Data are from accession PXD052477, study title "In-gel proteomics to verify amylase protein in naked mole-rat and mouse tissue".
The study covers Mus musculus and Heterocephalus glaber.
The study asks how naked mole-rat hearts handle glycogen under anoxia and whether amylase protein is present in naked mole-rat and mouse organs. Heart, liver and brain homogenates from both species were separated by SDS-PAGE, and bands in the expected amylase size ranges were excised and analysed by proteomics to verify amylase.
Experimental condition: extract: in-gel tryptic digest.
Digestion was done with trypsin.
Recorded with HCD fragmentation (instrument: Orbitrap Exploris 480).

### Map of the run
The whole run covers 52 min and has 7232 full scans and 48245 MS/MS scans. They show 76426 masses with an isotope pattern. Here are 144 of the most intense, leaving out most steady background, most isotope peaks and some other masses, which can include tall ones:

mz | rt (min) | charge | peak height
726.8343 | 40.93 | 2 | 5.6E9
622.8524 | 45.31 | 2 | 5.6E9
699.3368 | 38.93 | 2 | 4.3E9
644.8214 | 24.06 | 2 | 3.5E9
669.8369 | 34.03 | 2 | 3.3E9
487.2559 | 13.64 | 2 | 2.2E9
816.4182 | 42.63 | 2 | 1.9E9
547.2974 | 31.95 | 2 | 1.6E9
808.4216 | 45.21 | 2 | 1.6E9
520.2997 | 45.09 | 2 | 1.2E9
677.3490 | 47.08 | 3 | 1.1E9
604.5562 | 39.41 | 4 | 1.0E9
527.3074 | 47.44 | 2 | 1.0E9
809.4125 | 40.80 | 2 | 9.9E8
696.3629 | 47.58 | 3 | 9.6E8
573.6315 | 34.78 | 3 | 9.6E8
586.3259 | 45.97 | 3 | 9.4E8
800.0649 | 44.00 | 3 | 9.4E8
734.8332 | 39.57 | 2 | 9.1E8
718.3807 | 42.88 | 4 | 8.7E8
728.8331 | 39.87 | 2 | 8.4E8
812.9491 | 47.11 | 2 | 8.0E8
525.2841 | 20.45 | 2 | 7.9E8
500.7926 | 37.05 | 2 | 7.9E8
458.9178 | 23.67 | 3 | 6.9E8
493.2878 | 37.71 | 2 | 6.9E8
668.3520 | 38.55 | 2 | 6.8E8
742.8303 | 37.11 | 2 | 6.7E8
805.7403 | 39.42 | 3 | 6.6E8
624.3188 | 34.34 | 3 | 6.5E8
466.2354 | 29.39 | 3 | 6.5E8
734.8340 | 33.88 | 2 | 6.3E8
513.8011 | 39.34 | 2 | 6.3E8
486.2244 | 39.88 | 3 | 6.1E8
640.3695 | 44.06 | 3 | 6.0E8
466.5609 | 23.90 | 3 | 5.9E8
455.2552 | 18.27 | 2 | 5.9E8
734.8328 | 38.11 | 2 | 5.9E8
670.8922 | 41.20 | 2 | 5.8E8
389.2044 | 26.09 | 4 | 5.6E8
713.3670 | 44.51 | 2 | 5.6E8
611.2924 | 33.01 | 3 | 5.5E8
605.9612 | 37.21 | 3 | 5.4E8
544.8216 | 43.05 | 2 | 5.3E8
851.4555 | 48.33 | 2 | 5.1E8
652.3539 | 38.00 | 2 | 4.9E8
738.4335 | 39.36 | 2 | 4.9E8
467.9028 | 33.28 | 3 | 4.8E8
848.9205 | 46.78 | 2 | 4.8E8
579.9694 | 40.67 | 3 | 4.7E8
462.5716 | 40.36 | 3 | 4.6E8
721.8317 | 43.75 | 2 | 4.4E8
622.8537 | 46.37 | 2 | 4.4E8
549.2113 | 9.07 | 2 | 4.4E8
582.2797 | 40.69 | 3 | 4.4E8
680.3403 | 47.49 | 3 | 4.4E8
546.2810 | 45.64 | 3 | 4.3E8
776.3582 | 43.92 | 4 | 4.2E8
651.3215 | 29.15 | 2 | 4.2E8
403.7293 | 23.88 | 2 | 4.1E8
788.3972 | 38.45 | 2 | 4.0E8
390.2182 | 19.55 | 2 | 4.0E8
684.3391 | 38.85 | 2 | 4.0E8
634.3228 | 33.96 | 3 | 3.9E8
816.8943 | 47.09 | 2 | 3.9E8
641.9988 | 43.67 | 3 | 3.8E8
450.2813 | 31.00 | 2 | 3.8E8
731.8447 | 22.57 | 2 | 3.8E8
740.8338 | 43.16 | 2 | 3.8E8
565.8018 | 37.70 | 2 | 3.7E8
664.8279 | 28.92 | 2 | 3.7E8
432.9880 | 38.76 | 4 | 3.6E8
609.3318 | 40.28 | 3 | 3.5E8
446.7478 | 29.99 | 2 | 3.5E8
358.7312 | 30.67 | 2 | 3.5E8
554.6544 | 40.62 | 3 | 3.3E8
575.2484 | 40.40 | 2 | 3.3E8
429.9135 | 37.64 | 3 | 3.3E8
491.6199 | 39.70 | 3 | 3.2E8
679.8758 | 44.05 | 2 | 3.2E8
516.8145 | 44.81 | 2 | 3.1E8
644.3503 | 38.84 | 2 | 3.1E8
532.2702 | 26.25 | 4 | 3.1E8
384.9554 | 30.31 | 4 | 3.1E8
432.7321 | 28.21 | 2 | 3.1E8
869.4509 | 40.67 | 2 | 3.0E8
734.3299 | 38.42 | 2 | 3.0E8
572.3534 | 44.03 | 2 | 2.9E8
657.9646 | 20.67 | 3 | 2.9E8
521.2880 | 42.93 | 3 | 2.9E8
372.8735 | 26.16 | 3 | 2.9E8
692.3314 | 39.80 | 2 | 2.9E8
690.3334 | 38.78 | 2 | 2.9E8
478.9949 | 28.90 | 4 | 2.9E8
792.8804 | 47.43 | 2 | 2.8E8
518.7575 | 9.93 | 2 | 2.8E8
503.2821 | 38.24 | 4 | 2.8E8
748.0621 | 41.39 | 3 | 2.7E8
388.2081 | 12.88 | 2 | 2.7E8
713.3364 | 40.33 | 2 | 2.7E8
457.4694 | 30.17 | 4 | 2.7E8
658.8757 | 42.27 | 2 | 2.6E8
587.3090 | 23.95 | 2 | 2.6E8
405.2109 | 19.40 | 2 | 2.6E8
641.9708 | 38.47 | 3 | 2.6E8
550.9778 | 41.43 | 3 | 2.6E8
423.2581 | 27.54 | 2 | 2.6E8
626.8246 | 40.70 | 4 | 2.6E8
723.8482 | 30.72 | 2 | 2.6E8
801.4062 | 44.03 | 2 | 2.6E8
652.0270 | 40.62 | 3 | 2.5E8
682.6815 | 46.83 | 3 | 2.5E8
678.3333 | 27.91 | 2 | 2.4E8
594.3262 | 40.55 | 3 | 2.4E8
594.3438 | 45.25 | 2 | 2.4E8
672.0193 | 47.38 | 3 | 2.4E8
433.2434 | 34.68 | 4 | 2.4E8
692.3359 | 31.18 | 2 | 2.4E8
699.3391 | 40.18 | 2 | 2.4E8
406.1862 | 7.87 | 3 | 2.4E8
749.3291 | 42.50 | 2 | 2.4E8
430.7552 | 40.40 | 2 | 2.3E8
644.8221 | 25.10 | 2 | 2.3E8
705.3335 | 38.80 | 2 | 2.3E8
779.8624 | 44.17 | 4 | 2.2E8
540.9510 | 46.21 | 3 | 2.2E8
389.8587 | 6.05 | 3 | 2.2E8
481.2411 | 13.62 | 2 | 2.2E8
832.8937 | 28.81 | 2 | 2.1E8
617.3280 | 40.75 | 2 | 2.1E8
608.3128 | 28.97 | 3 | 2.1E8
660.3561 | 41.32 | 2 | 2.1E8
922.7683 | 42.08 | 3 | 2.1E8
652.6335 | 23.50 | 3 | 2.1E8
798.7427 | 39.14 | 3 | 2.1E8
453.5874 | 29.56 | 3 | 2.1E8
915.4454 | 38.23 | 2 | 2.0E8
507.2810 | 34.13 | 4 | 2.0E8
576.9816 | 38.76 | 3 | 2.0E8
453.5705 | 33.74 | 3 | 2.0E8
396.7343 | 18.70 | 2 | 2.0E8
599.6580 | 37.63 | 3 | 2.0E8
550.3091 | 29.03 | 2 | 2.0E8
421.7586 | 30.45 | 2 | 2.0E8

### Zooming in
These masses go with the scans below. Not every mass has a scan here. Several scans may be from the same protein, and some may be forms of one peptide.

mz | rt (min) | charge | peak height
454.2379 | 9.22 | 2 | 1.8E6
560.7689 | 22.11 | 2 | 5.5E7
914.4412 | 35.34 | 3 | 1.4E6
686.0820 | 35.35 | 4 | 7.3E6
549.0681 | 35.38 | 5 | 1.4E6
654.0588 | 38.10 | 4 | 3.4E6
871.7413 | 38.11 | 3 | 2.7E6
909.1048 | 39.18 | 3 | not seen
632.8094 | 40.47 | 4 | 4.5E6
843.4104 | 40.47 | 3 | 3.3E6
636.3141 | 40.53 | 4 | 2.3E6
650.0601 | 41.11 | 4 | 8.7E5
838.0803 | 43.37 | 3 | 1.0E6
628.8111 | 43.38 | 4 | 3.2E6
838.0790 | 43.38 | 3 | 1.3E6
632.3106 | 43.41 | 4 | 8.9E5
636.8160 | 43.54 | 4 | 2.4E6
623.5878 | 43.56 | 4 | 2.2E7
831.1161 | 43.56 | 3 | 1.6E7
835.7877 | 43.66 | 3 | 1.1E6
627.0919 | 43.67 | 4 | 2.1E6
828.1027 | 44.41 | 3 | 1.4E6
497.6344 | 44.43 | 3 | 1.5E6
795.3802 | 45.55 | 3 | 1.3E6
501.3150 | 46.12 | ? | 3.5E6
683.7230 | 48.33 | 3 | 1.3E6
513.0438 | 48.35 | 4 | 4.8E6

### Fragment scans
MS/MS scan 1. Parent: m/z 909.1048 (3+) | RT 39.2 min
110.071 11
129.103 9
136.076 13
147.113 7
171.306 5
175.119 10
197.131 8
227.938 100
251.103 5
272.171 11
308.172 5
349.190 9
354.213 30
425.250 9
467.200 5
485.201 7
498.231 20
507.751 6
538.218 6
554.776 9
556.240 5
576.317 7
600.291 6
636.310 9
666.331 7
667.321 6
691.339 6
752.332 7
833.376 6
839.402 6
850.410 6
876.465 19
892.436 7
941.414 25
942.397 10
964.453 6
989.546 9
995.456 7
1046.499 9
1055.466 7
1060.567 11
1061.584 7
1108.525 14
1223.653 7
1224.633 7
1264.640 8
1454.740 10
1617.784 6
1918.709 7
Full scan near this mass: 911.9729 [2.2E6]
Fragment matches: 110.071 imm. H, 129.103 y1-H2O, 136.076 imm. Y, 147.113 y1, 349.190 y3, 498.231 b9²⁺, 554.776 b10²⁺, 576.317 y5, 636.310 b11²⁺, 666.331 b6, 691.339 y6, 833.376 b14²⁺, 876.465 y8, 989.546 y9, 995.456 b9, 1060.567 y10, 1108.525 b10, 1223.653 y11, 1454.740 y13, 1617.784 y14
Proposed sequence: KDHADVSNQLYAC(cam)YAIGKDVQAMK
Posterior probability: 0.90
Source protein: V-type proton ATPase subunit B, brain isoform (Atp6v1b2, P62814, Mus musculus)

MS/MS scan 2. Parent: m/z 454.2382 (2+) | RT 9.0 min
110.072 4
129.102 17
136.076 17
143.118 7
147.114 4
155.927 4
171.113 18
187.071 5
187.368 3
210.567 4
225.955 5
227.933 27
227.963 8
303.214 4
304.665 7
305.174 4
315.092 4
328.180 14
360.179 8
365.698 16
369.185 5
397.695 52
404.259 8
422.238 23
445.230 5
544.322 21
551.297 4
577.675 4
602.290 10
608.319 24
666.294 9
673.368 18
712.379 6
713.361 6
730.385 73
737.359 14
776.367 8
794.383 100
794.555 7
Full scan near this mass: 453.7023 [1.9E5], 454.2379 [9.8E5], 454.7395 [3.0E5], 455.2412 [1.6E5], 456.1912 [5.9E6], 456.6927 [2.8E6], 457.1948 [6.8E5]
Fragment matches: 129.102 y1-H2O, 143.118 a2, 147.114 y1, 171.113 b2, 187.071 internal-GE, 303.214 y2, 304.665 y5²⁺, 360.179 y6-H2O²⁺, 365.698 y7-CH4SO²⁺, 369.185 y6²⁺, 397.695 y7²⁺, 404.259 y3, 422.238 p-CH4SO²⁺, 445.230 p-H2O²⁺, 544.322 y5-CH4SO, 551.297 y4, 608.319 y5, 673.368 y6-CH4SO, 730.385 y7-CH4SO, 737.359 y6, 776.367 y7-H2O, 794.383 y7
Proposed sequence: IGEGM(ox)TRK
Posterior probability: 0.99
Source protein: V-type proton ATPase subunit B, brain isoform (Atp6v1b2, P62814, Mus musculus) (or a close relative)

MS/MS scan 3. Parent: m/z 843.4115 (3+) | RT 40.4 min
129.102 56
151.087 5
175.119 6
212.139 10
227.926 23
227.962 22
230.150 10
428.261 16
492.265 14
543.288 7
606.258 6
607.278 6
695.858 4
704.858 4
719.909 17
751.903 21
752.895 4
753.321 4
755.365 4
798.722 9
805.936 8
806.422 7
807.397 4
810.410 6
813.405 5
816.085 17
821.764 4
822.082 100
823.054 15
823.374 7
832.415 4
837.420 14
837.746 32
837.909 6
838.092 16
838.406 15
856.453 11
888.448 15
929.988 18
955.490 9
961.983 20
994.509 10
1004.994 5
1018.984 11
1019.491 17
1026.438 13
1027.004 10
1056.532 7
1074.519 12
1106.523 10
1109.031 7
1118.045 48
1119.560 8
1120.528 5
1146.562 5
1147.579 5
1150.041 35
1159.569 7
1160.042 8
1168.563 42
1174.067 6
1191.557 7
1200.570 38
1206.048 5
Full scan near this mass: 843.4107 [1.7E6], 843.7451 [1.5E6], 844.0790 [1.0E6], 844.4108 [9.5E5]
Fragment matches: 175.119 y1, 212.139 b2-H2O, 230.150 b2, 428.261 y4-CH4SO, 492.265 y4, 543.288 y5-CH4SO, 606.258 b5, 607.278 y5, 704.858 b12²⁺, 719.909 y13-CH4SO²⁺, 751.903 y13²⁺, 753.321 b6, 755.365 b13²⁺, 822.082 p-CH4SO³⁺, 823.374 y7, 837.420 p-H2O³⁺, 837.746 p-NH3³⁺, 856.453 y16-CH4SO²⁺, 888.448 y16²⁺, 929.988 y17-CH4SO²⁺, 955.490 y9-CH4SO, 961.983 y17²⁺, 1018.984 b18²⁺, 1019.491 y9, 1026.438 b9, 1056.532 y10-CH4SO, 1074.519 y19-CH4SO²⁺, 1106.523 y19²⁺, 1118.045 y20-CH4SO²⁺, 1120.528 y10, 1150.041 y20²⁺, 1168.563 b21-H2O²⁺, 1191.557 y21-H2O²⁺, 1200.570 y21²⁺
Proposed sequence: KTSC(cam)EFTGDILRTPVSEDM(ox)LGR
Posterior probability: 0.99
Source protein: V-type proton ATPase subunit B, brain isoform (Atp6v1b2, P62814, Mus musculus)

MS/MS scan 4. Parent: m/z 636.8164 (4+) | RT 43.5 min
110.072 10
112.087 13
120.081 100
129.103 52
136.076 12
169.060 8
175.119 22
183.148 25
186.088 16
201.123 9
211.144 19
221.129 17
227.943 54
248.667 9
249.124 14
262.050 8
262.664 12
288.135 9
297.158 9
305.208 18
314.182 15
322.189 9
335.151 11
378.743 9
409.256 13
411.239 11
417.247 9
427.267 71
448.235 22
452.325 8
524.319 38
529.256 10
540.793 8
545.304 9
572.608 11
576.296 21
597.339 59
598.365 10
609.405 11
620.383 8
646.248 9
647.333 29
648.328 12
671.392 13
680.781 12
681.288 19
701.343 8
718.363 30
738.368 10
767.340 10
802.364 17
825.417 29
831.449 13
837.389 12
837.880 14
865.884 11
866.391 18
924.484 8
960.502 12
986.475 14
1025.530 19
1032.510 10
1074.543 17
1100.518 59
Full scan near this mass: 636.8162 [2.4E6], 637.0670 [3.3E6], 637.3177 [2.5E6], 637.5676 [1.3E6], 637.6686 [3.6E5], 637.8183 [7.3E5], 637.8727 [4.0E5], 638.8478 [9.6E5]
Fragment matches: nothing assigned
Proposed sequence: no peptide assigned

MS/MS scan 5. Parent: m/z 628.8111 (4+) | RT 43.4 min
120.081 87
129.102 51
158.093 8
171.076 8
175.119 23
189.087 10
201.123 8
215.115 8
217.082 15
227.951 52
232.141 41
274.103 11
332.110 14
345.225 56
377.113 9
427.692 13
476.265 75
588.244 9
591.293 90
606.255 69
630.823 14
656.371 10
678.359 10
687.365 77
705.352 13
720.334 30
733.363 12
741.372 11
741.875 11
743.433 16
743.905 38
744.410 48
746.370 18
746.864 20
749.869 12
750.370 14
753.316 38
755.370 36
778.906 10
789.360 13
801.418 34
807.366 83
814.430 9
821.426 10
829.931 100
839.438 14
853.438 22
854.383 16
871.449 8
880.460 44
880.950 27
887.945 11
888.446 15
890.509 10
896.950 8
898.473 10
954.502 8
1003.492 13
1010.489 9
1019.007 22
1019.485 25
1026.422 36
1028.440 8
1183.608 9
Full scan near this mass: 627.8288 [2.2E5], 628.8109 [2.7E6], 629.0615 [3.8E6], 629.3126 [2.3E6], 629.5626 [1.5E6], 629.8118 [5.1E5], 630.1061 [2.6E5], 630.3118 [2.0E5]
Against scan 3, this peptide measures about 16.00 Da lighter. Recurring here: that scan's b5, b6, b9, b13²⁺ and y1. Moved by the same mass, divided by the ion's charge: scan 3's y4 to 476.265, y5 to 591.293, y7 to 807.366, y9 to 1003.492, y13²⁺ to 743.905.
Fragment matches: 120.081 imm. F, 158.093 y1-NH3, 171.076 internal-TS-H2O, 175.119 y1, 189.087 internal-TS, 215.115 y2-NH3, 217.082 internal-SE, 232.141 y2, 274.103 internal-TGD, 332.110 internal-SED, 345.225 y3, 377.113 internal-SC(cam)E, 427.692 b7²⁺, 476.265 y4, 588.244 b5-H2O, 591.293 y5, 606.255 b5, 630.823 y11²⁺, 678.359 y12-H2O²⁺, 687.365 y12²⁺, 720.334 y6, 743.905 y13²⁺, 744.410 y13²⁺ 13C, 746.370 b13-H2O²⁺, 746.864 b13-NH3²⁺, 753.316 b6, 755.370 b13²⁺, 789.360 y7-H2O, 801.418 y14²⁺, 807.366 y7, 821.426 y15-NH3²⁺, 829.931 y15²⁺, 853.438 b15²⁺, 871.449 y16-H2O²⁺, 880.460 y16²⁺, 887.945 b16-H2O²⁺, 888.446 b16-NH3²⁺, 896.950 b16²⁺, 1003.492 y9, 1026.422 b9
Proposed sequence: KTSC(cam)EFTGDILRTPVSEDMLGR
Posterior probability: 0.99
Source protein: V-type proton ATPase subunit B, brain isoform (Atp6v1b2, P62814, Mus musculus)

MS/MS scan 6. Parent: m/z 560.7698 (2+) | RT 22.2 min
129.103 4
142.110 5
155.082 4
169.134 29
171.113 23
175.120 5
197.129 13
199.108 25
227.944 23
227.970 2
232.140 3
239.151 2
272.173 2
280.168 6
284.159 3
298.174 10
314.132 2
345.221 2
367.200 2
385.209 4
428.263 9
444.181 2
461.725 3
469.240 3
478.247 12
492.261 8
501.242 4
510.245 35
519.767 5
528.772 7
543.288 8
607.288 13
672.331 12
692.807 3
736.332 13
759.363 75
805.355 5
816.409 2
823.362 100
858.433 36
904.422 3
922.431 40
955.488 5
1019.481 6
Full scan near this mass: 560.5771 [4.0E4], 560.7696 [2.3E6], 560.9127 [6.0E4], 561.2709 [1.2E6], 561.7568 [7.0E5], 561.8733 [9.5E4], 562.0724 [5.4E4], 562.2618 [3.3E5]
Against scan 3, the neutral mass is about 1407.69 Da lighter. Recurring here: that scan's y1, y4, y5, y7 and y9.
Fragment matches: 169.134 internal-PV-CO, 171.113 a2, 175.120 y1, 197.129 internal-PV, 199.108 b2, 232.140 y2, 280.168 b3-H2O, 284.159 internal-PVS, 298.174 b3, 345.221 y3, 367.200 b4-H2O, 385.209 b4, 428.263 y4-CH4SO, 478.247 y9-CH4SO²⁺, 492.261 y4, 501.242 y9-H2O²⁺, 510.245 y9²⁺, 528.772 p-CH4SO²⁺, 543.288 y5-CH4SO, 607.288 y5, 672.331 y6-CH4SO, 736.332 y6, 759.363 y7-CH4SO, 805.355 y7-H2O, 823.362 y7, 858.433 y8-CH4SO, 904.422 y8-H2O, 922.431 y8, 955.488 y9-CH4SO, 1019.481 y9
Proposed sequence: TPVSEDM(ox)LGR
Posterior probability: 0.99
Source protein: V-type proton ATPase subunit B, brain isoform (Atp6v1b2, P62814, Mus musculus) (or a close relative)

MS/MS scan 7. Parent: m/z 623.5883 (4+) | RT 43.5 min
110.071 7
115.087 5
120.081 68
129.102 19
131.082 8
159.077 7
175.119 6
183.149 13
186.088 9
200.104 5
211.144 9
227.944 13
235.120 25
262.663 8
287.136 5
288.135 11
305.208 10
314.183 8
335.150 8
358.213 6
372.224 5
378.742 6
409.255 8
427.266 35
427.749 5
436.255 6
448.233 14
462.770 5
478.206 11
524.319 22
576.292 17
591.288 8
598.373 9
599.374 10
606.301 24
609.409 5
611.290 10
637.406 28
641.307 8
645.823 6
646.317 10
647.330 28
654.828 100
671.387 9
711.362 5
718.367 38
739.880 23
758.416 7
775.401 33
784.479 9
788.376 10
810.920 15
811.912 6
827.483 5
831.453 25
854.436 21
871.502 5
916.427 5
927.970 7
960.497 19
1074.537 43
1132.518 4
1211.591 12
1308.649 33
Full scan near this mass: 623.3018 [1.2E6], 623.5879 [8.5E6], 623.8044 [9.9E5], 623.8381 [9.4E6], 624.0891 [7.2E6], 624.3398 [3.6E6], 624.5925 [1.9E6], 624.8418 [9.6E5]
Fragment matches: 110.071 imm. H, 120.081 imm. F, 131.082 internal-SA-CO, 159.077 internal-SA, 175.119 y1, 183.149 internal-IP-CO, 186.088 b2, 200.104 internal-AQ, 211.144 internal-IP, 235.120 internal-PH, 262.663 b5²⁺, 287.136 internal-SAAG, 314.183 b3, 335.150 y2, 358.213 internal-PIF, 409.255 b4-H2O, 427.266 b4, 436.255 b8²⁺, 448.233 y3, 462.770 b9-H2O²⁺, 478.206 internal-PHNE, 524.319 b5, 576.292 y4, 591.288 internal-PHNEI, 606.301 y10²⁺, 609.409 a6, 637.406 b6, 645.823 y11-H2O²⁺, 646.317 y11-NH3²⁺, 647.330 y5, 654.828 y11²⁺, 711.362 y12²⁺, 718.367 y6, 739.880 y13²⁺, 775.401 y14²⁺, 784.479 b7, 810.920 y15²⁺, 831.453 y7, 854.436 y16²⁺, 871.502 b8, 927.970 y17²⁺, 960.497 y8, 1074.537 y9, 1211.591 y10, 1308.649 y11
Proposed sequence: GQKIPIFSAAGLPHNEIAAQIC(cam)R
Posterior probability: 0.99
Source protein: V-type proton ATPase subunit B, brain isoform (Atp6v1b2, P62814, Mus musculus) (or a close relative)

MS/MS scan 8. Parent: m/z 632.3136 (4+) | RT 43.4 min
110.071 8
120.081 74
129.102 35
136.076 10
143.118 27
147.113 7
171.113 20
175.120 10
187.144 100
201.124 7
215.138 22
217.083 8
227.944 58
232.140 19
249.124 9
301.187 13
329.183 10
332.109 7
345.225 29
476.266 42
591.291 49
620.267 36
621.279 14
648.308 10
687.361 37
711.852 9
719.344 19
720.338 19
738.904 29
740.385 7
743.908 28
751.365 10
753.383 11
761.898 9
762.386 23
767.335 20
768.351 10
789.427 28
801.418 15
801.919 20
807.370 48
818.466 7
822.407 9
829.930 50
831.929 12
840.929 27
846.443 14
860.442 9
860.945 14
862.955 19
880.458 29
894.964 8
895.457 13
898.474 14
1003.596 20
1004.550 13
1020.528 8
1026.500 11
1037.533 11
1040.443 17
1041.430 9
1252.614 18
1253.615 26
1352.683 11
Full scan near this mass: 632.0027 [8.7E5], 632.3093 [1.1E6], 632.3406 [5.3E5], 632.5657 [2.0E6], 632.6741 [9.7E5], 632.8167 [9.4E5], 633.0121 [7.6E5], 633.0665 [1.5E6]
Relative to scan 5, this peptide measures about 14.01 Da heavier. Recurring here: scan 5's y5, y6, y7, y12²⁺, y13²⁺, y14²⁺, y15²⁺ and y16²⁺. Moved by the same mass, divided by the ion's charge: that scan's b5 to 620.267, b6 to 767.335, b9 to 1040.443, b13²⁺ to 762.386, b15²⁺ to 860.442.
Fragment matches: 120.081 imm. F, 143.118 internal-LG-CO, 171.113 internal-LG, 175.120 y1, 217.083 internal-SE, 232.140 y2, 249.124 internal-FT, 332.109 internal-SED, 345.225 y3, 476.266 y4, 591.291 y5, 620.267 b5, 687.361 y12²⁺, 711.852 b12²⁺, 720.338 y6, 743.908 y13²⁺, 753.383 b13-H2O²⁺, 762.386 b13²⁺, 767.335 b6, 801.418 y14²⁺, 801.919 y14²⁺ 13C, 807.370 y7, 829.930 y15²⁺, 860.442 b15²⁺, 860.945 b15²⁺ 13C, 880.458 y16²⁺, 894.964 b16-H2O²⁺, 895.457 b16-NH3²⁺, 1040.443 b9
Proposed sequence: KTSC(pam)EFTGDILRTPVSEDMLGR
Posterior probability: 0.60
Other candidates: another sequence or form, 0.40
Source protein: V-type proton ATPase subunit B, brain isoform (Atp6v1b2, P62814, Mus musculus), if the peptide is right

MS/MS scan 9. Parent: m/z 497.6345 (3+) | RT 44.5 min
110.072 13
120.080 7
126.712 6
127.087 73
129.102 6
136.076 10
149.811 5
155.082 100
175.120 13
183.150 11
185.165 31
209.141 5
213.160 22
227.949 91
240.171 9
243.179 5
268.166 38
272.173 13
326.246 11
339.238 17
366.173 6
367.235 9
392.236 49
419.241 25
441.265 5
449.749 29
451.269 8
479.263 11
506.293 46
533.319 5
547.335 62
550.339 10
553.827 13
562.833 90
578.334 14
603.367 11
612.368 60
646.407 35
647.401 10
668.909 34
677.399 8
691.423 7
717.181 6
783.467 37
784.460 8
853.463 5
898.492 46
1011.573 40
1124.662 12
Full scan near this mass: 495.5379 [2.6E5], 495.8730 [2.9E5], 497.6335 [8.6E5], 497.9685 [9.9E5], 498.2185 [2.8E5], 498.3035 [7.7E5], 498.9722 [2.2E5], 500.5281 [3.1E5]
Fragment matches: 110.072 imm. H, 120.080 imm. F, 127.087 a2, 155.082 b2, 175.120 y1, 185.165 internal-LV-CO, 213.160 internal-LV, 240.171 a3, 268.166 b3, 272.173 y2, 326.246 internal-LVI, 339.238 a4, 367.235 b4, 392.236 y6²⁺, 419.241 y3, 449.749 y7²⁺, 479.263 internal-ILDH, 506.293 y8²⁺, 547.335 y4, 553.827 y9-H2O²⁺, 562.833 y9²⁺, 603.367 y10-H2O²⁺, 612.368 y10²⁺, 646.407 y5, 668.909 y11²⁺, 783.467 y6, 898.492 y7, 1011.573 y8, 1124.662 y9
Proposed sequence: GPLVILDHVKFPR
Posterior probability: 0.99
Source protein: V-type proton ATPase subunit B, brain isoform (Atp6v1b2, P62814, Mus musculus)

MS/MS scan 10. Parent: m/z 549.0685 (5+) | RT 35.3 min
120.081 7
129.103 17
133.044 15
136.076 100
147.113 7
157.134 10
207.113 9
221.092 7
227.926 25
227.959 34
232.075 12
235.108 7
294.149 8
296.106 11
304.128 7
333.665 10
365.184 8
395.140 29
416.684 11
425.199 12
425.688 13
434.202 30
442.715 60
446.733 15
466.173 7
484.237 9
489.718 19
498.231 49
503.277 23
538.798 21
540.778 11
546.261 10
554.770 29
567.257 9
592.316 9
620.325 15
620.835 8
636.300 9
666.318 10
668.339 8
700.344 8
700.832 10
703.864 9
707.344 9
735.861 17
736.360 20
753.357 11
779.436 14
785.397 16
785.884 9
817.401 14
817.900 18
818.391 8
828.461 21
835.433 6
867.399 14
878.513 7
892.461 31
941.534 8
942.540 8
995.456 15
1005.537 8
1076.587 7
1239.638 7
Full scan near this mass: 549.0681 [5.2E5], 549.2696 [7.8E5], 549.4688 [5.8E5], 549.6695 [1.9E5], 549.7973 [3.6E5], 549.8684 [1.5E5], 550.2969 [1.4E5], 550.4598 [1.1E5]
Against scan 1, the neutral mass is about 16.01 Da heavier. Shared peaks include that scan's b6, b9, b9²⁺, b10²⁺, b11²⁺ and y1. Shifted by that mass: scan 1's y6 to 707.344, y8 to 892.461, y9 to 1005.537, y10 to 1076.587.
Fragment matches: 129.103 y1-H2O, 133.044 imm. C(cam), 136.076 imm. Y, 147.113 y1, 207.113 internal-YA-CO, 232.075 internal-AC(cam), 235.108 internal-YA, 294.149 y2, 333.665 b6²⁺, 365.184 y3, 395.140 internal-YAC(cam), 425.199 b8-H2O²⁺, 425.688 b8-NH3²⁺, 434.202 b8²⁺, 446.733 y8²⁺, 466.173 internal-AC(cam)YA, 489.718 b9-NH3²⁺, 498.231 b9²⁺, 503.277 y9²⁺, 538.798 y10²⁺, 546.261 b10-NH3²⁺, 554.770 b10²⁺, 567.257 b5, 592.316 y5, 620.325 y11²⁺, 636.300 b11²⁺, 666.318 b6, 668.339 y12-CH4SO²⁺, 700.344 y12²⁺, 703.864 y13-CH4SO²⁺, 707.344 y6, 735.861 y13²⁺, 736.360 y13²⁺ 13C, 753.357 b7, 785.397 y14-CH4SO²⁺, 817.401 y14²⁺, 817.900 y14²⁺ 13C, 818.391 y7-NH3, 828.461 y8-CH4SO, 835.433 y7, 867.399 b8, 892.461 y8, 995.456 b9, 1005.537 y9, 1076.587 y10, 1239.638 y11
Proposed sequence: KDHADVSNQLYAC(cam)YAIGKDVQAM(ox)K
Posterior probability: 0.99
Source protein: V-type proton ATPase subunit B, brain isoform (Atp6v1b2, P62814, Mus musculus)

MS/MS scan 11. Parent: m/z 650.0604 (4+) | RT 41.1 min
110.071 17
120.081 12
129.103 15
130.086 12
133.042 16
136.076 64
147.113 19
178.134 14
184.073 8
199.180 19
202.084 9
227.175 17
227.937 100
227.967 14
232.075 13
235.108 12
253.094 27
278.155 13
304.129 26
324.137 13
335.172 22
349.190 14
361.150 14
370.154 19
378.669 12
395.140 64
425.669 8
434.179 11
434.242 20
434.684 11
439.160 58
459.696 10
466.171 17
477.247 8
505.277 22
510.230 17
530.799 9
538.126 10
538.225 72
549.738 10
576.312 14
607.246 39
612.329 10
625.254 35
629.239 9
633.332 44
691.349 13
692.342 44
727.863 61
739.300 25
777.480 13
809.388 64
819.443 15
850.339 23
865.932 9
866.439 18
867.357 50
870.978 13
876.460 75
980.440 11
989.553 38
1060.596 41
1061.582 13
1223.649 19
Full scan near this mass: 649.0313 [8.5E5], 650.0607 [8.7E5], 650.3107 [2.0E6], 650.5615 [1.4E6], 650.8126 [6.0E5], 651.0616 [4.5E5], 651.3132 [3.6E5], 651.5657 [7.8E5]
Compared with scan 1, the neutral mass is about 128.08 Da lighter. The peaks in common include scan 1's y1, y3, y5, y6, y8, y9 and y11. Moved by the same mass: scan 1's b9 to 867.357 (b8 here), b10 to 980.440 (b9 here).
Fragment matches: 110.071 imm. H, 129.103 y1-H2O, 130.086 y1-NH3, 133.042 imm. C(cam), 136.076 imm. Y, 147.113 y1, 184.073 internal-SN-H2O, 202.084 internal-SN, 232.075 internal-AC(cam), 235.108 internal-YA, 253.094 b2, 278.155 y2, 304.129 b6-H2O²⁺, 349.190 y3, 361.150 b7-H2O²⁺, 370.154 b7²⁺, 395.140 internal-YAC(cam), 425.669 b8-NH3²⁺, 434.179 b8²⁺, 434.684 b8²⁺ 13C, 439.160 b4, 477.247 y4, 510.230 a5, 530.799 y10²⁺, 538.225 b5, 576.312 y5, 607.246 b6-H2O, 612.329 y11²⁺, 625.254 b6, 691.349 y6, 692.342 y12²⁺, 727.863 y13²⁺, 739.300 b7, 809.388 y14²⁺, 819.443 y7, 850.339 b8-NH3, 865.932 y15²⁺, 866.439 y15²⁺ 13C, 867.357 b8, 876.460 y8, 980.440 b9, 989.553 y9, 1060.596 y10, 1223.649 y11
Proposed sequence: DHADVSNQLYAC(cam)YAIGKDVQAMK
Posterior probability: 0.99
Source protein: V-type proton ATPase subunit B, brain isoform (Atp6v1b2, P62814, Mus musculus)

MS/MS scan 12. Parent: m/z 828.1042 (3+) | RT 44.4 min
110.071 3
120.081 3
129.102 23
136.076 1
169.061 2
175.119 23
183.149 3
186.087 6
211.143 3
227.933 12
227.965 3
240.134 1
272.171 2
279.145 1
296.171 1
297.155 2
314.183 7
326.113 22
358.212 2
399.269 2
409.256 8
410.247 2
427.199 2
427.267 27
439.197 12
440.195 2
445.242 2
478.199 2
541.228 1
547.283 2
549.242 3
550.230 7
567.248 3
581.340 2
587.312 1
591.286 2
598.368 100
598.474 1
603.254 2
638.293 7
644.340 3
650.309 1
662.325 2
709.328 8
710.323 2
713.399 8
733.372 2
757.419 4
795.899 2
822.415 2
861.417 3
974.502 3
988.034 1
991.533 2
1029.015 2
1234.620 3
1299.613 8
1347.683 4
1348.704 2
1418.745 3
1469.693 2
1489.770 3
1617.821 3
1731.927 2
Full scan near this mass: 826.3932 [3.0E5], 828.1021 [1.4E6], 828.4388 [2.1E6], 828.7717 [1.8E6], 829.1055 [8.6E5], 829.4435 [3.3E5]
Against scan 7, this peptide measures about 9.03 Da lighter. The peaks in common include scan 7's b2, b3, b4 and y1. Moved by the same mass: scan 7's y2 to 326.113, y3 to 439.197, y5 to 638.293, y6 to 709.328, y7 to 822.415.
Fragment matches: 110.071 imm. H, 120.081 imm. F, 169.061 b2-NH3, 175.119 y1, 183.149 internal-IP-CO, 186.087 b2, 211.143 internal-IP, 296.171 b3-H2O, 297.155 b3-NH3, 314.183 b3, 326.113 y2, 358.212 internal-PIF, 399.269 a4, 409.256 b4-H2O, 427.267 b4, 439.197 y3, 445.242 internal-PIFS, 549.242 y4-H2O, 550.230 y4-NH3, 591.286 internal-PHNEI, 638.293 y5, 650.309 y11²⁺, 662.325 internal-PHNEIA, 709.328 y6, 757.419 b15-H2O²⁺, 822.415 y7, 1299.613 y11
Proposed sequence: GQKIPIFSAAGLPHNEIAAQIC(triox)R
Posterior probability: 0.90
Source protein: V-type proton ATPase subunit B, brain isoform (Atp6v1b2, P62814, Mus musculus) (or a close relative)

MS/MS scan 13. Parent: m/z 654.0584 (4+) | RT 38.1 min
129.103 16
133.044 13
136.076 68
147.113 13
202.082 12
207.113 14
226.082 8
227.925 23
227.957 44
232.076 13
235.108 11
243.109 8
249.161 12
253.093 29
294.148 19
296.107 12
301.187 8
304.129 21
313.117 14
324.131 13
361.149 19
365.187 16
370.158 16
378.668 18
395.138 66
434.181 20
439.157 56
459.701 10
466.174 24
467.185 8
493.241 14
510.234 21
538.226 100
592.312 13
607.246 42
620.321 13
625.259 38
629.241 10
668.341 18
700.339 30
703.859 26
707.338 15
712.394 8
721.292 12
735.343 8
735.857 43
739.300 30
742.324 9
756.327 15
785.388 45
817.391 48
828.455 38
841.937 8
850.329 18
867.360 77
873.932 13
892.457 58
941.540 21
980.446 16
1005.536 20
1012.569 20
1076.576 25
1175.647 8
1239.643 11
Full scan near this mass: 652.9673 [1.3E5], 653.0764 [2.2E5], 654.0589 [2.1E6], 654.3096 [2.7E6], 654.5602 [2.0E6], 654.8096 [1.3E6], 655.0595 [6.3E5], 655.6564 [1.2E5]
Relative to scan 11, this peptide measures about 15.99 Da heavier. Recurring here: that scan's b5, b6, b7, b7²⁺, b8, b8²⁺, b9 and y1. Shifted by that mass: scan 11's y2 to 294.148, y3 to 365.187, y4 to 493.241, y5 to 592.312, y6 to 707.338.
Fragment matches: 129.103 y1-H2O, 133.044 imm. C(cam), 136.076 imm. Y, 147.113 y1, 202.082 internal-SN, 207.113 internal-YA-CO, 232.076 internal-AC(cam), 235.108 internal-YA, 243.109 internal-NQ, 253.093 b2, 294.148 y2, 301.187 y3-CH4SO, 304.129 b6-H2O²⁺, 324.131 b3, 361.149 b7-H2O²⁺, 365.187 y3, 370.158 b7²⁺, 395.138 internal-YAC(cam), 434.181 b8²⁺, 439.157 b4, 466.174 internal-AC(cam)YA, 493.241 y4, 510.234 a5, 538.226 b5, 592.312 y5, 607.246 b6-H2O, 620.321 y11²⁺, 625.259 b6, 668.341 y12-CH4SO²⁺, 700.339 y12²⁺, 703.859 y13-CH4SO²⁺, 707.338 y6, 721.292 b7-H2O, 735.857 y13²⁺, 739.300 b7, 785.388 y14-CH4SO²⁺, 817.391 y14²⁺, 828.455 y8-CH4SO, 841.937 y15-CH4SO²⁺, 850.329 b8-NH3, 867.360 b8, 873.932 y15²⁺, 892.457 y8, 941.540 y9-CH4SO, 980.446 b9, 1005.536 y9, 1076.576 y10, 1175.647 y11-CH4SO, 1239.643 y11
Proposed sequence: DHADVSNQLYAC(cam)YAIGKDVQAM(ox)K
Posterior probability: 0.99
Source protein: V-type proton ATPase subunit B, brain isoform (Atp6v1b2, P62814, Mus musculus)

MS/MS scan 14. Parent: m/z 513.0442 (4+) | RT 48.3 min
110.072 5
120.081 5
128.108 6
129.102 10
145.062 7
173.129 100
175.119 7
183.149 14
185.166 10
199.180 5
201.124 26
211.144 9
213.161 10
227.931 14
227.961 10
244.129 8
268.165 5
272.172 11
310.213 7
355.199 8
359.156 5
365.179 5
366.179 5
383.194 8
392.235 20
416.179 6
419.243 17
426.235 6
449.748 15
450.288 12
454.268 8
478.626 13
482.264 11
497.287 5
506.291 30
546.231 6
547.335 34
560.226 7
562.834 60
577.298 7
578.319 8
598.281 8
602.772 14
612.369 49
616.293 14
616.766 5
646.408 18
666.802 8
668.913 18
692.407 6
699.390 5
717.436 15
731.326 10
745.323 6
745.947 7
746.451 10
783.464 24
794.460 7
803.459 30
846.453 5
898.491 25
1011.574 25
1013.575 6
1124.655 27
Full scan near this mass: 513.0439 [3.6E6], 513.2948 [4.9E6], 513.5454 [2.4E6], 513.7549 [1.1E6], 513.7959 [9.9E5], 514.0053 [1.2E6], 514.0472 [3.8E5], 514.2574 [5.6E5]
Against scan 9, the neutral mass is about 558.27 Da heavier. The peaks in common include that scan's y7, y7²⁺, y8, y8²⁺, y9, y9²⁺, y10²⁺ and y11²⁺.
Fragment matches: 110.072 imm. H, 120.081 imm. F, 145.062 internal-SG, 173.129 a2, 175.119 y1, 183.149 internal-PL-CO, 185.166 internal-LV-CO, 201.124 b2, 211.144 internal-PL, 213.161 internal-LV, 244.129 internal-VSG, 268.165 internal-GPL, 272.172 y2, 310.213 internal-PLV, 359.156 internal-SGVN(deam), 366.179 internal-LDH, 383.194 internal-N(deam)GPL, 392.235 y6²⁺, 419.243 y3, 426.235 b5-H2O, 449.748 y7²⁺, 478.626 y12³⁺, 497.287 y8-H2O²⁺, 506.291 y8²⁺, 547.335 y4, 562.834 y9²⁺, 598.281 b7-H2O, 612.369 y10²⁺, 616.293 b7, 646.408 y5, 668.913 y11²⁺, 717.436 y12²⁺, 745.947 y13²⁺, 746.451 y13²⁺ 13C, 783.464 y6, 794.460 y14-H2O²⁺, 803.459 y14²⁺, 898.491 y7, 1011.574 y8, 1124.655 y9
Proposed sequence: TVSGVN(deam)GPLVILDHVKFPR
Posterior probability: 0.98
Source protein: V-type proton ATPase subunit B, brain isoform (Atp6v1b2, P62814, Mus musculus)

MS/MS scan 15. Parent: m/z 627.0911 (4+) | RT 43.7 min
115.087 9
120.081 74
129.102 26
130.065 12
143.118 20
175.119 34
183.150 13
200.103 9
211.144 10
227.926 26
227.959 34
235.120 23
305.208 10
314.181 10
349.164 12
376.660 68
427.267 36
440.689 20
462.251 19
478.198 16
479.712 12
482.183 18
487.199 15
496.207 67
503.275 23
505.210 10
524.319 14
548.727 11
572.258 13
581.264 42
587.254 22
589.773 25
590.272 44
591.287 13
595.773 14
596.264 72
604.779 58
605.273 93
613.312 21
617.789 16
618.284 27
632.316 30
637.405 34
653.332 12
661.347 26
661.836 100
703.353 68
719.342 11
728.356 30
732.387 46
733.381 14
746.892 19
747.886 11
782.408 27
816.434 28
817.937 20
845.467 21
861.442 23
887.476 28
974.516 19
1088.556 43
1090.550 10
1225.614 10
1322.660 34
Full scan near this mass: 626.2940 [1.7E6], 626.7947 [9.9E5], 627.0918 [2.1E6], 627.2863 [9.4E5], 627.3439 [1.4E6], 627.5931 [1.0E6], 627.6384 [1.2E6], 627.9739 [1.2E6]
Relative to scan 7, this peptide measures about 14.01 Da heavier. Recurring here: scan 7's b3, b4, b5, b6 and y1. Moved by the same mass: scan 7's y2 to 349.164, y3 to 462.251, y5 to 661.347, y6 to 732.387, y7 to 845.467.
Fragment matches: 120.081 imm. F, 175.119 y1, 200.103 internal-AAG, 314.181 b3, 349.164 y2, 427.267 b4, 462.251 y3, 524.319 b5, 591.287 internal-PHNEI, 613.312 y10²⁺, 637.405 b6, 661.347 y5, 661.836 y11²⁺, 732.387 y6, 746.892 y13²⁺, 782.408 y14²⁺, 845.467 y7, 861.442 y16²⁺, 974.516 y8, 1088.556 y9, 1225.614 y10, 1322.660 y11
Proposed sequence: GQKIPIFSAAGLPHNEIAAQIC(pam)R
Posterior probability: 0.90
Source protein: V-type proton ATPase subunit B, brain isoform (Atp6v1b2, P62814, Mus musculus) (or a close relative)

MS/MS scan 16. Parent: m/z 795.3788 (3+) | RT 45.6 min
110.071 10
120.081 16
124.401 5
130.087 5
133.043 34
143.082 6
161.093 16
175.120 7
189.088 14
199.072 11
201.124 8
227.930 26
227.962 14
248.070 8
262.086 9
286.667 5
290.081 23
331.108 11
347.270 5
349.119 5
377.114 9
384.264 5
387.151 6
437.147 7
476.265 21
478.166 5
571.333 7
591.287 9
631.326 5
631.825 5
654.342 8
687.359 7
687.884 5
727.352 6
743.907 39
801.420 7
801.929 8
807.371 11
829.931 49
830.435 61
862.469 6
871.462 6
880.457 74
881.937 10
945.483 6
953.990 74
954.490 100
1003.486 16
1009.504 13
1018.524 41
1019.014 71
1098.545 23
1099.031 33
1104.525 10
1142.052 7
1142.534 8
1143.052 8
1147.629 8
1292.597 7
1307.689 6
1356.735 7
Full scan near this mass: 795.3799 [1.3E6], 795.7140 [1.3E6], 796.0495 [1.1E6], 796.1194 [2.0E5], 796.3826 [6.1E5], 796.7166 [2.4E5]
Compared with scan 5, this peptide measures about 128.10 Da lighter. Shared peaks include that scan's y5, y7, y9, y12²⁺, y13²⁺, y14²⁺, y15²⁺ and y16²⁺. Shifted by that mass: that scan's b5 to 478.166 (b4 here).
Fragment matches: 120.081 imm. F, 133.043 imm. C(cam), 161.093 a2, 175.120 y1, 189.088 b2, 248.070 internal-SC(cam), 262.086 internal-C(cam)E-CO, 290.081 internal-C(cam)E, 331.108 b3-H2O, 349.119 b3, 377.114 internal-SC(cam)E, 437.147 internal-C(cam)EF, 476.265 y4, 478.166 b4, 591.287 y5, 687.359 y12²⁺, 743.907 y13²⁺, 801.420 y14²⁺, 807.371 y7, 829.931 y15²⁺, 830.435 y15²⁺ 13C, 871.462 y16-H2O²⁺, 880.457 y16²⁺, 945.483 y17-NH3²⁺, 953.990 y17²⁺, 954.490 y17²⁺ 13C, 1003.486 y9, 1009.504 y18-H2O²⁺, 1018.524 y18²⁺, 1098.545 y19²⁺, 1104.525 y10, 1142.052 y20²⁺
Proposed sequence: TSC(cam)EFTGDILRTPVSEDMLGR
Posterior probability: 0.99
Source protein: V-type proton ATPase subunit B, brain isoform (Atp6v1b2, P62814, Mus musculus)

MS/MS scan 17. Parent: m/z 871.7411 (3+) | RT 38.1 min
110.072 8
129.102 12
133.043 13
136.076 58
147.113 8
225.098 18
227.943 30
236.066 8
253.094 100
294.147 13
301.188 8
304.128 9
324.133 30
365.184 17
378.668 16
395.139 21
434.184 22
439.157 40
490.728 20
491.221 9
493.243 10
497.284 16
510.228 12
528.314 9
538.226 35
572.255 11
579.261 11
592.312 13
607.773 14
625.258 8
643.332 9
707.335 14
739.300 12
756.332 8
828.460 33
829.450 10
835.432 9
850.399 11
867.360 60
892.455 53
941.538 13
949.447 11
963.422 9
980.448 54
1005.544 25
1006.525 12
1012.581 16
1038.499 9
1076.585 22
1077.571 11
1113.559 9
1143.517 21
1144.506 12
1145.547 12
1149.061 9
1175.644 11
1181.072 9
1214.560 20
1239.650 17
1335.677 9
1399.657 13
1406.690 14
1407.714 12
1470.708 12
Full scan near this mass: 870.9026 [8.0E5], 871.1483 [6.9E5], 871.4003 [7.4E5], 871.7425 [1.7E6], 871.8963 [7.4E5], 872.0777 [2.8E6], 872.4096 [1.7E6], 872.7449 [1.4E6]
The same neutral mass as scan 13, at another charge and at about the same time. Shared peaks include that scan's y3, y4, y5, y6, y8, y9, y10 and y11.
Fragment matches: 110.072 imm. H, 129.102 y1-H2O, 133.043 imm. C(cam), 136.076 imm. Y, 147.113 y1, 225.098 a2, 253.094 b2, 294.147 y2, 301.188 y3-CH4SO, 304.128 b6-H2O²⁺, 324.133 b3, 365.184 y3, 395.139 internal-YAC(cam), 434.184 b8²⁺, 439.157 b4, 490.728 b9²⁺, 493.243 y4, 510.228 a5, 528.314 y5-CH4SO, 538.226 b5, 572.255 b10²⁺, 592.312 y5, 607.773 b11²⁺, 625.258 b6, 707.335 y6, 739.300 b7, 828.460 y8-CH4SO, 835.432 y7, 867.360 b8, 892.455 y8, 941.538 y9-CH4SO, 963.422 b9-NH3, 980.448 b9, 1005.544 y9, 1012.581 y10-CH4SO, 1038.499 y18²⁺, 1076.585 y10, 1143.517 b10, 1145.547 y20²⁺, 1149.061 y21-CH4SO²⁺, 1175.644 y11-CH4SO, 1181.072 y21²⁺, 1214.560 b11, 1239.650 y11, 1335.677 y12-CH4SO, 1399.657 y12, 1470.708 y13
Proposed sequence: DHADVSNQLYAC(cam)YAIGKDVQAM(ox)K
Posterior probability: 0.99
Source protein: V-type proton ATPase subunit B, brain isoform (Atp6v1b2, P62814, Mus musculus)

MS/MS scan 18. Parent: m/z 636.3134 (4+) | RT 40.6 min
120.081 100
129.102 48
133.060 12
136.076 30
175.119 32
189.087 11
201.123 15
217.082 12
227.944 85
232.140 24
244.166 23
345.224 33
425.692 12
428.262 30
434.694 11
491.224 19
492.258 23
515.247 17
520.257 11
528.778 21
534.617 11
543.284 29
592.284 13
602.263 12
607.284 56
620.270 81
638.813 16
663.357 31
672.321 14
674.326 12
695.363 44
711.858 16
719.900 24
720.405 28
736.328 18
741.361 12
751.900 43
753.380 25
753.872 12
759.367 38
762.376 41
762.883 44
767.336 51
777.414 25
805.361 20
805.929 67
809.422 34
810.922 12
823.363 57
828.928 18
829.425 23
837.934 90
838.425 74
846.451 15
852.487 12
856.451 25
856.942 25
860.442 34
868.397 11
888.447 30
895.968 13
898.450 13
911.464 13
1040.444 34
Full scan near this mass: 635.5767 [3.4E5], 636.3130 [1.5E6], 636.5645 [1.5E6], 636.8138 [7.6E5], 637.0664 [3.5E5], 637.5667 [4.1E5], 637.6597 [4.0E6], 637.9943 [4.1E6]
Against scan 3, the neutral mass is about 14.01 Da heavier. Recurring here: that scan's y1, y4, y5, y7, y13²⁺ and y16²⁺. Shifted by that mass, divided by the ion's charge: that scan's b5 to 620.270, b6 to 767.336, b9 to 1040.444, b12²⁺ to 711.858, b13²⁺ to 762.376.
Fragment matches: 120.081 imm. F, 175.119 y1, 189.087 internal-TS, 217.082 internal-SE, 232.140 y2, 345.224 y3, 425.692 b7-H2O²⁺, 428.262 y4-CH4SO, 434.694 b7²⁺, 491.224 b4, 492.258 y4, 543.284 y5-CH4SO, 602.263 b5-H2O, 607.284 y5, 620.270 b5, 638.813 y11²⁺, 663.357 y12-CH4SO²⁺, 695.363 y12²⁺, 711.858 b12²⁺, 719.900 y13-CH4SO²⁺, 720.405 y13-CH4SO²⁺ 13C, 736.328 y6, 751.900 y13²⁺, 753.380 b13-H2O²⁺, 753.872 b13-NH3²⁺, 759.367 y7-CH4SO, 762.376 b13²⁺, 762.883 b13²⁺ 13C, 767.336 b6, 777.414 y14-CH4SO²⁺, 805.361 y7-H2O, 805.929 y15-CH4SO²⁺, 809.422 y14²⁺, 810.922 b14²⁺, 823.363 y7, 828.928 y15-H2O²⁺, 829.425 y15-NH3²⁺, 837.934 y15²⁺, 856.451 y16-CH4SO²⁺, 860.442 b15²⁺, 868.397 b7, 888.447 y16²⁺, 1040.444 b9
Proposed sequence: KTSC(pam)EFTGDILRTPVSEDM(ox)LGR
Posterior probability: 0.70
Other candidates: another sequence or form, 0.30
Source protein: V-type proton ATPase subunit B, brain isoform (Atp6v1b2, P62814, Mus musculus), if the peptide is right

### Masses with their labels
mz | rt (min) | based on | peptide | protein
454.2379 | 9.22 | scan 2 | IGEGM(ox)TRK | Atp6v1b2 (or a close relative)
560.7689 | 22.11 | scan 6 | TPVSEDM(ox)LGR | Atp6v1b2 (or a close relative)
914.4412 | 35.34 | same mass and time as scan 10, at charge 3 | KDHADVSNQLYAC(cam)YAIGKDVQAM(ox)K | Atp6v1b2
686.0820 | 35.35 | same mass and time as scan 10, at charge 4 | KDHADVSNQLYAC(cam)YAIGKDVQAM(ox)K | Atp6v1b2
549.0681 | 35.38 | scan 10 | KDHADVSNQLYAC(cam)YAIGKDVQAM(ox)K | Atp6v1b2
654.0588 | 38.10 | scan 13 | DHADVSNQLYAC(cam)YAIGKDVQAM(ox)K | Atp6v1b2
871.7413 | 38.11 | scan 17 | DHADVSNQLYAC(cam)YAIGKDVQAM(ox)K | Atp6v1b2
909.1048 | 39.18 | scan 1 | KDHADVSNQLYAC(cam)YAIGKDVQAMK | Atp6v1b2
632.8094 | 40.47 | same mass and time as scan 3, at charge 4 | KTSC(cam)EFTGDILRTPVSEDM(ox)LGR | Atp6v1b2
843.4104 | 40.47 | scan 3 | KTSC(cam)EFTGDILRTPVSEDM(ox)LGR | Atp6v1b2
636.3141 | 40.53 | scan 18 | KTSC(pam)EFTGDILRTPVSEDM(ox)LGR (uncertain) | Atp6v1b2, if the peptide is right
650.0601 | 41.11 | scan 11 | DHADVSNQLYAC(cam)YAIGKDVQAMK | Atp6v1b2
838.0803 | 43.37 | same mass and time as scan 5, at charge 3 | KTSC(cam)EFTGDILRTPVSEDMLGR | Atp6v1b2
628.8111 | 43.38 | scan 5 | KTSC(cam)EFTGDILRTPVSEDMLGR | Atp6v1b2
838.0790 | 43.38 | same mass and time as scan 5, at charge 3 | KTSC(cam)EFTGDILRTPVSEDMLGR | Atp6v1b2
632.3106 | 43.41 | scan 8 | KTSC(pam)EFTGDILRTPVSEDMLGR (uncertain) | Atp6v1b2, if the peptide is right
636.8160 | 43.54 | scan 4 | unknown | -
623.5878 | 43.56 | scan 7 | GQKIPIFSAAGLPHNEIAAQIC(cam)R | Atp6v1b2 (or a close relative)
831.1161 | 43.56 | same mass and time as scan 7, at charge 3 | GQKIPIFSAAGLPHNEIAAQIC(cam)R | Atp6v1b2 (or a close relative)
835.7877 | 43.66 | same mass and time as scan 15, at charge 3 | GQKIPIFSAAGLPHNEIAAQIC(pam)R | Atp6v1b2 (or a close relative)
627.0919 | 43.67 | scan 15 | GQKIPIFSAAGLPHNEIAAQIC(pam)R | Atp6v1b2 (or a close relative)
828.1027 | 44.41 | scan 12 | GQKIPIFSAAGLPHNEIAAQIC(triox)R | Atp6v1b2 (or a close relative)
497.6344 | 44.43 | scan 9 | GPLVILDHVKFPR | Atp6v1b2
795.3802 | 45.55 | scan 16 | TSC(cam)EFTGDILRTPVSEDMLGR | Atp6v1b2
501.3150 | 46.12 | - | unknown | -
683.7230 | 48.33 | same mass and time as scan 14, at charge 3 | TVSGVN(deam)GPLVILDHVKFPR | Atp6v1b2
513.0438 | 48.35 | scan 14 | TVSGVN(deam)GPLVILDHVKFPR | Atp6v1b2

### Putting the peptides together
- Scans 1, 2, 3, 5, 6, 7, 9, 10, 11, 12, 13, 14, 15, 16 and 17: 9 peptides of V-type proton ATPase subunit B, brain isoform (Atp6v1b2, P62814, Mus musculus). These scans cover residues 49-67, 109-130, 186-208 and 406-436 of its 511 residues. 3 of the peptides could also come from a close relative. Scans 8 and 18 may belong here too.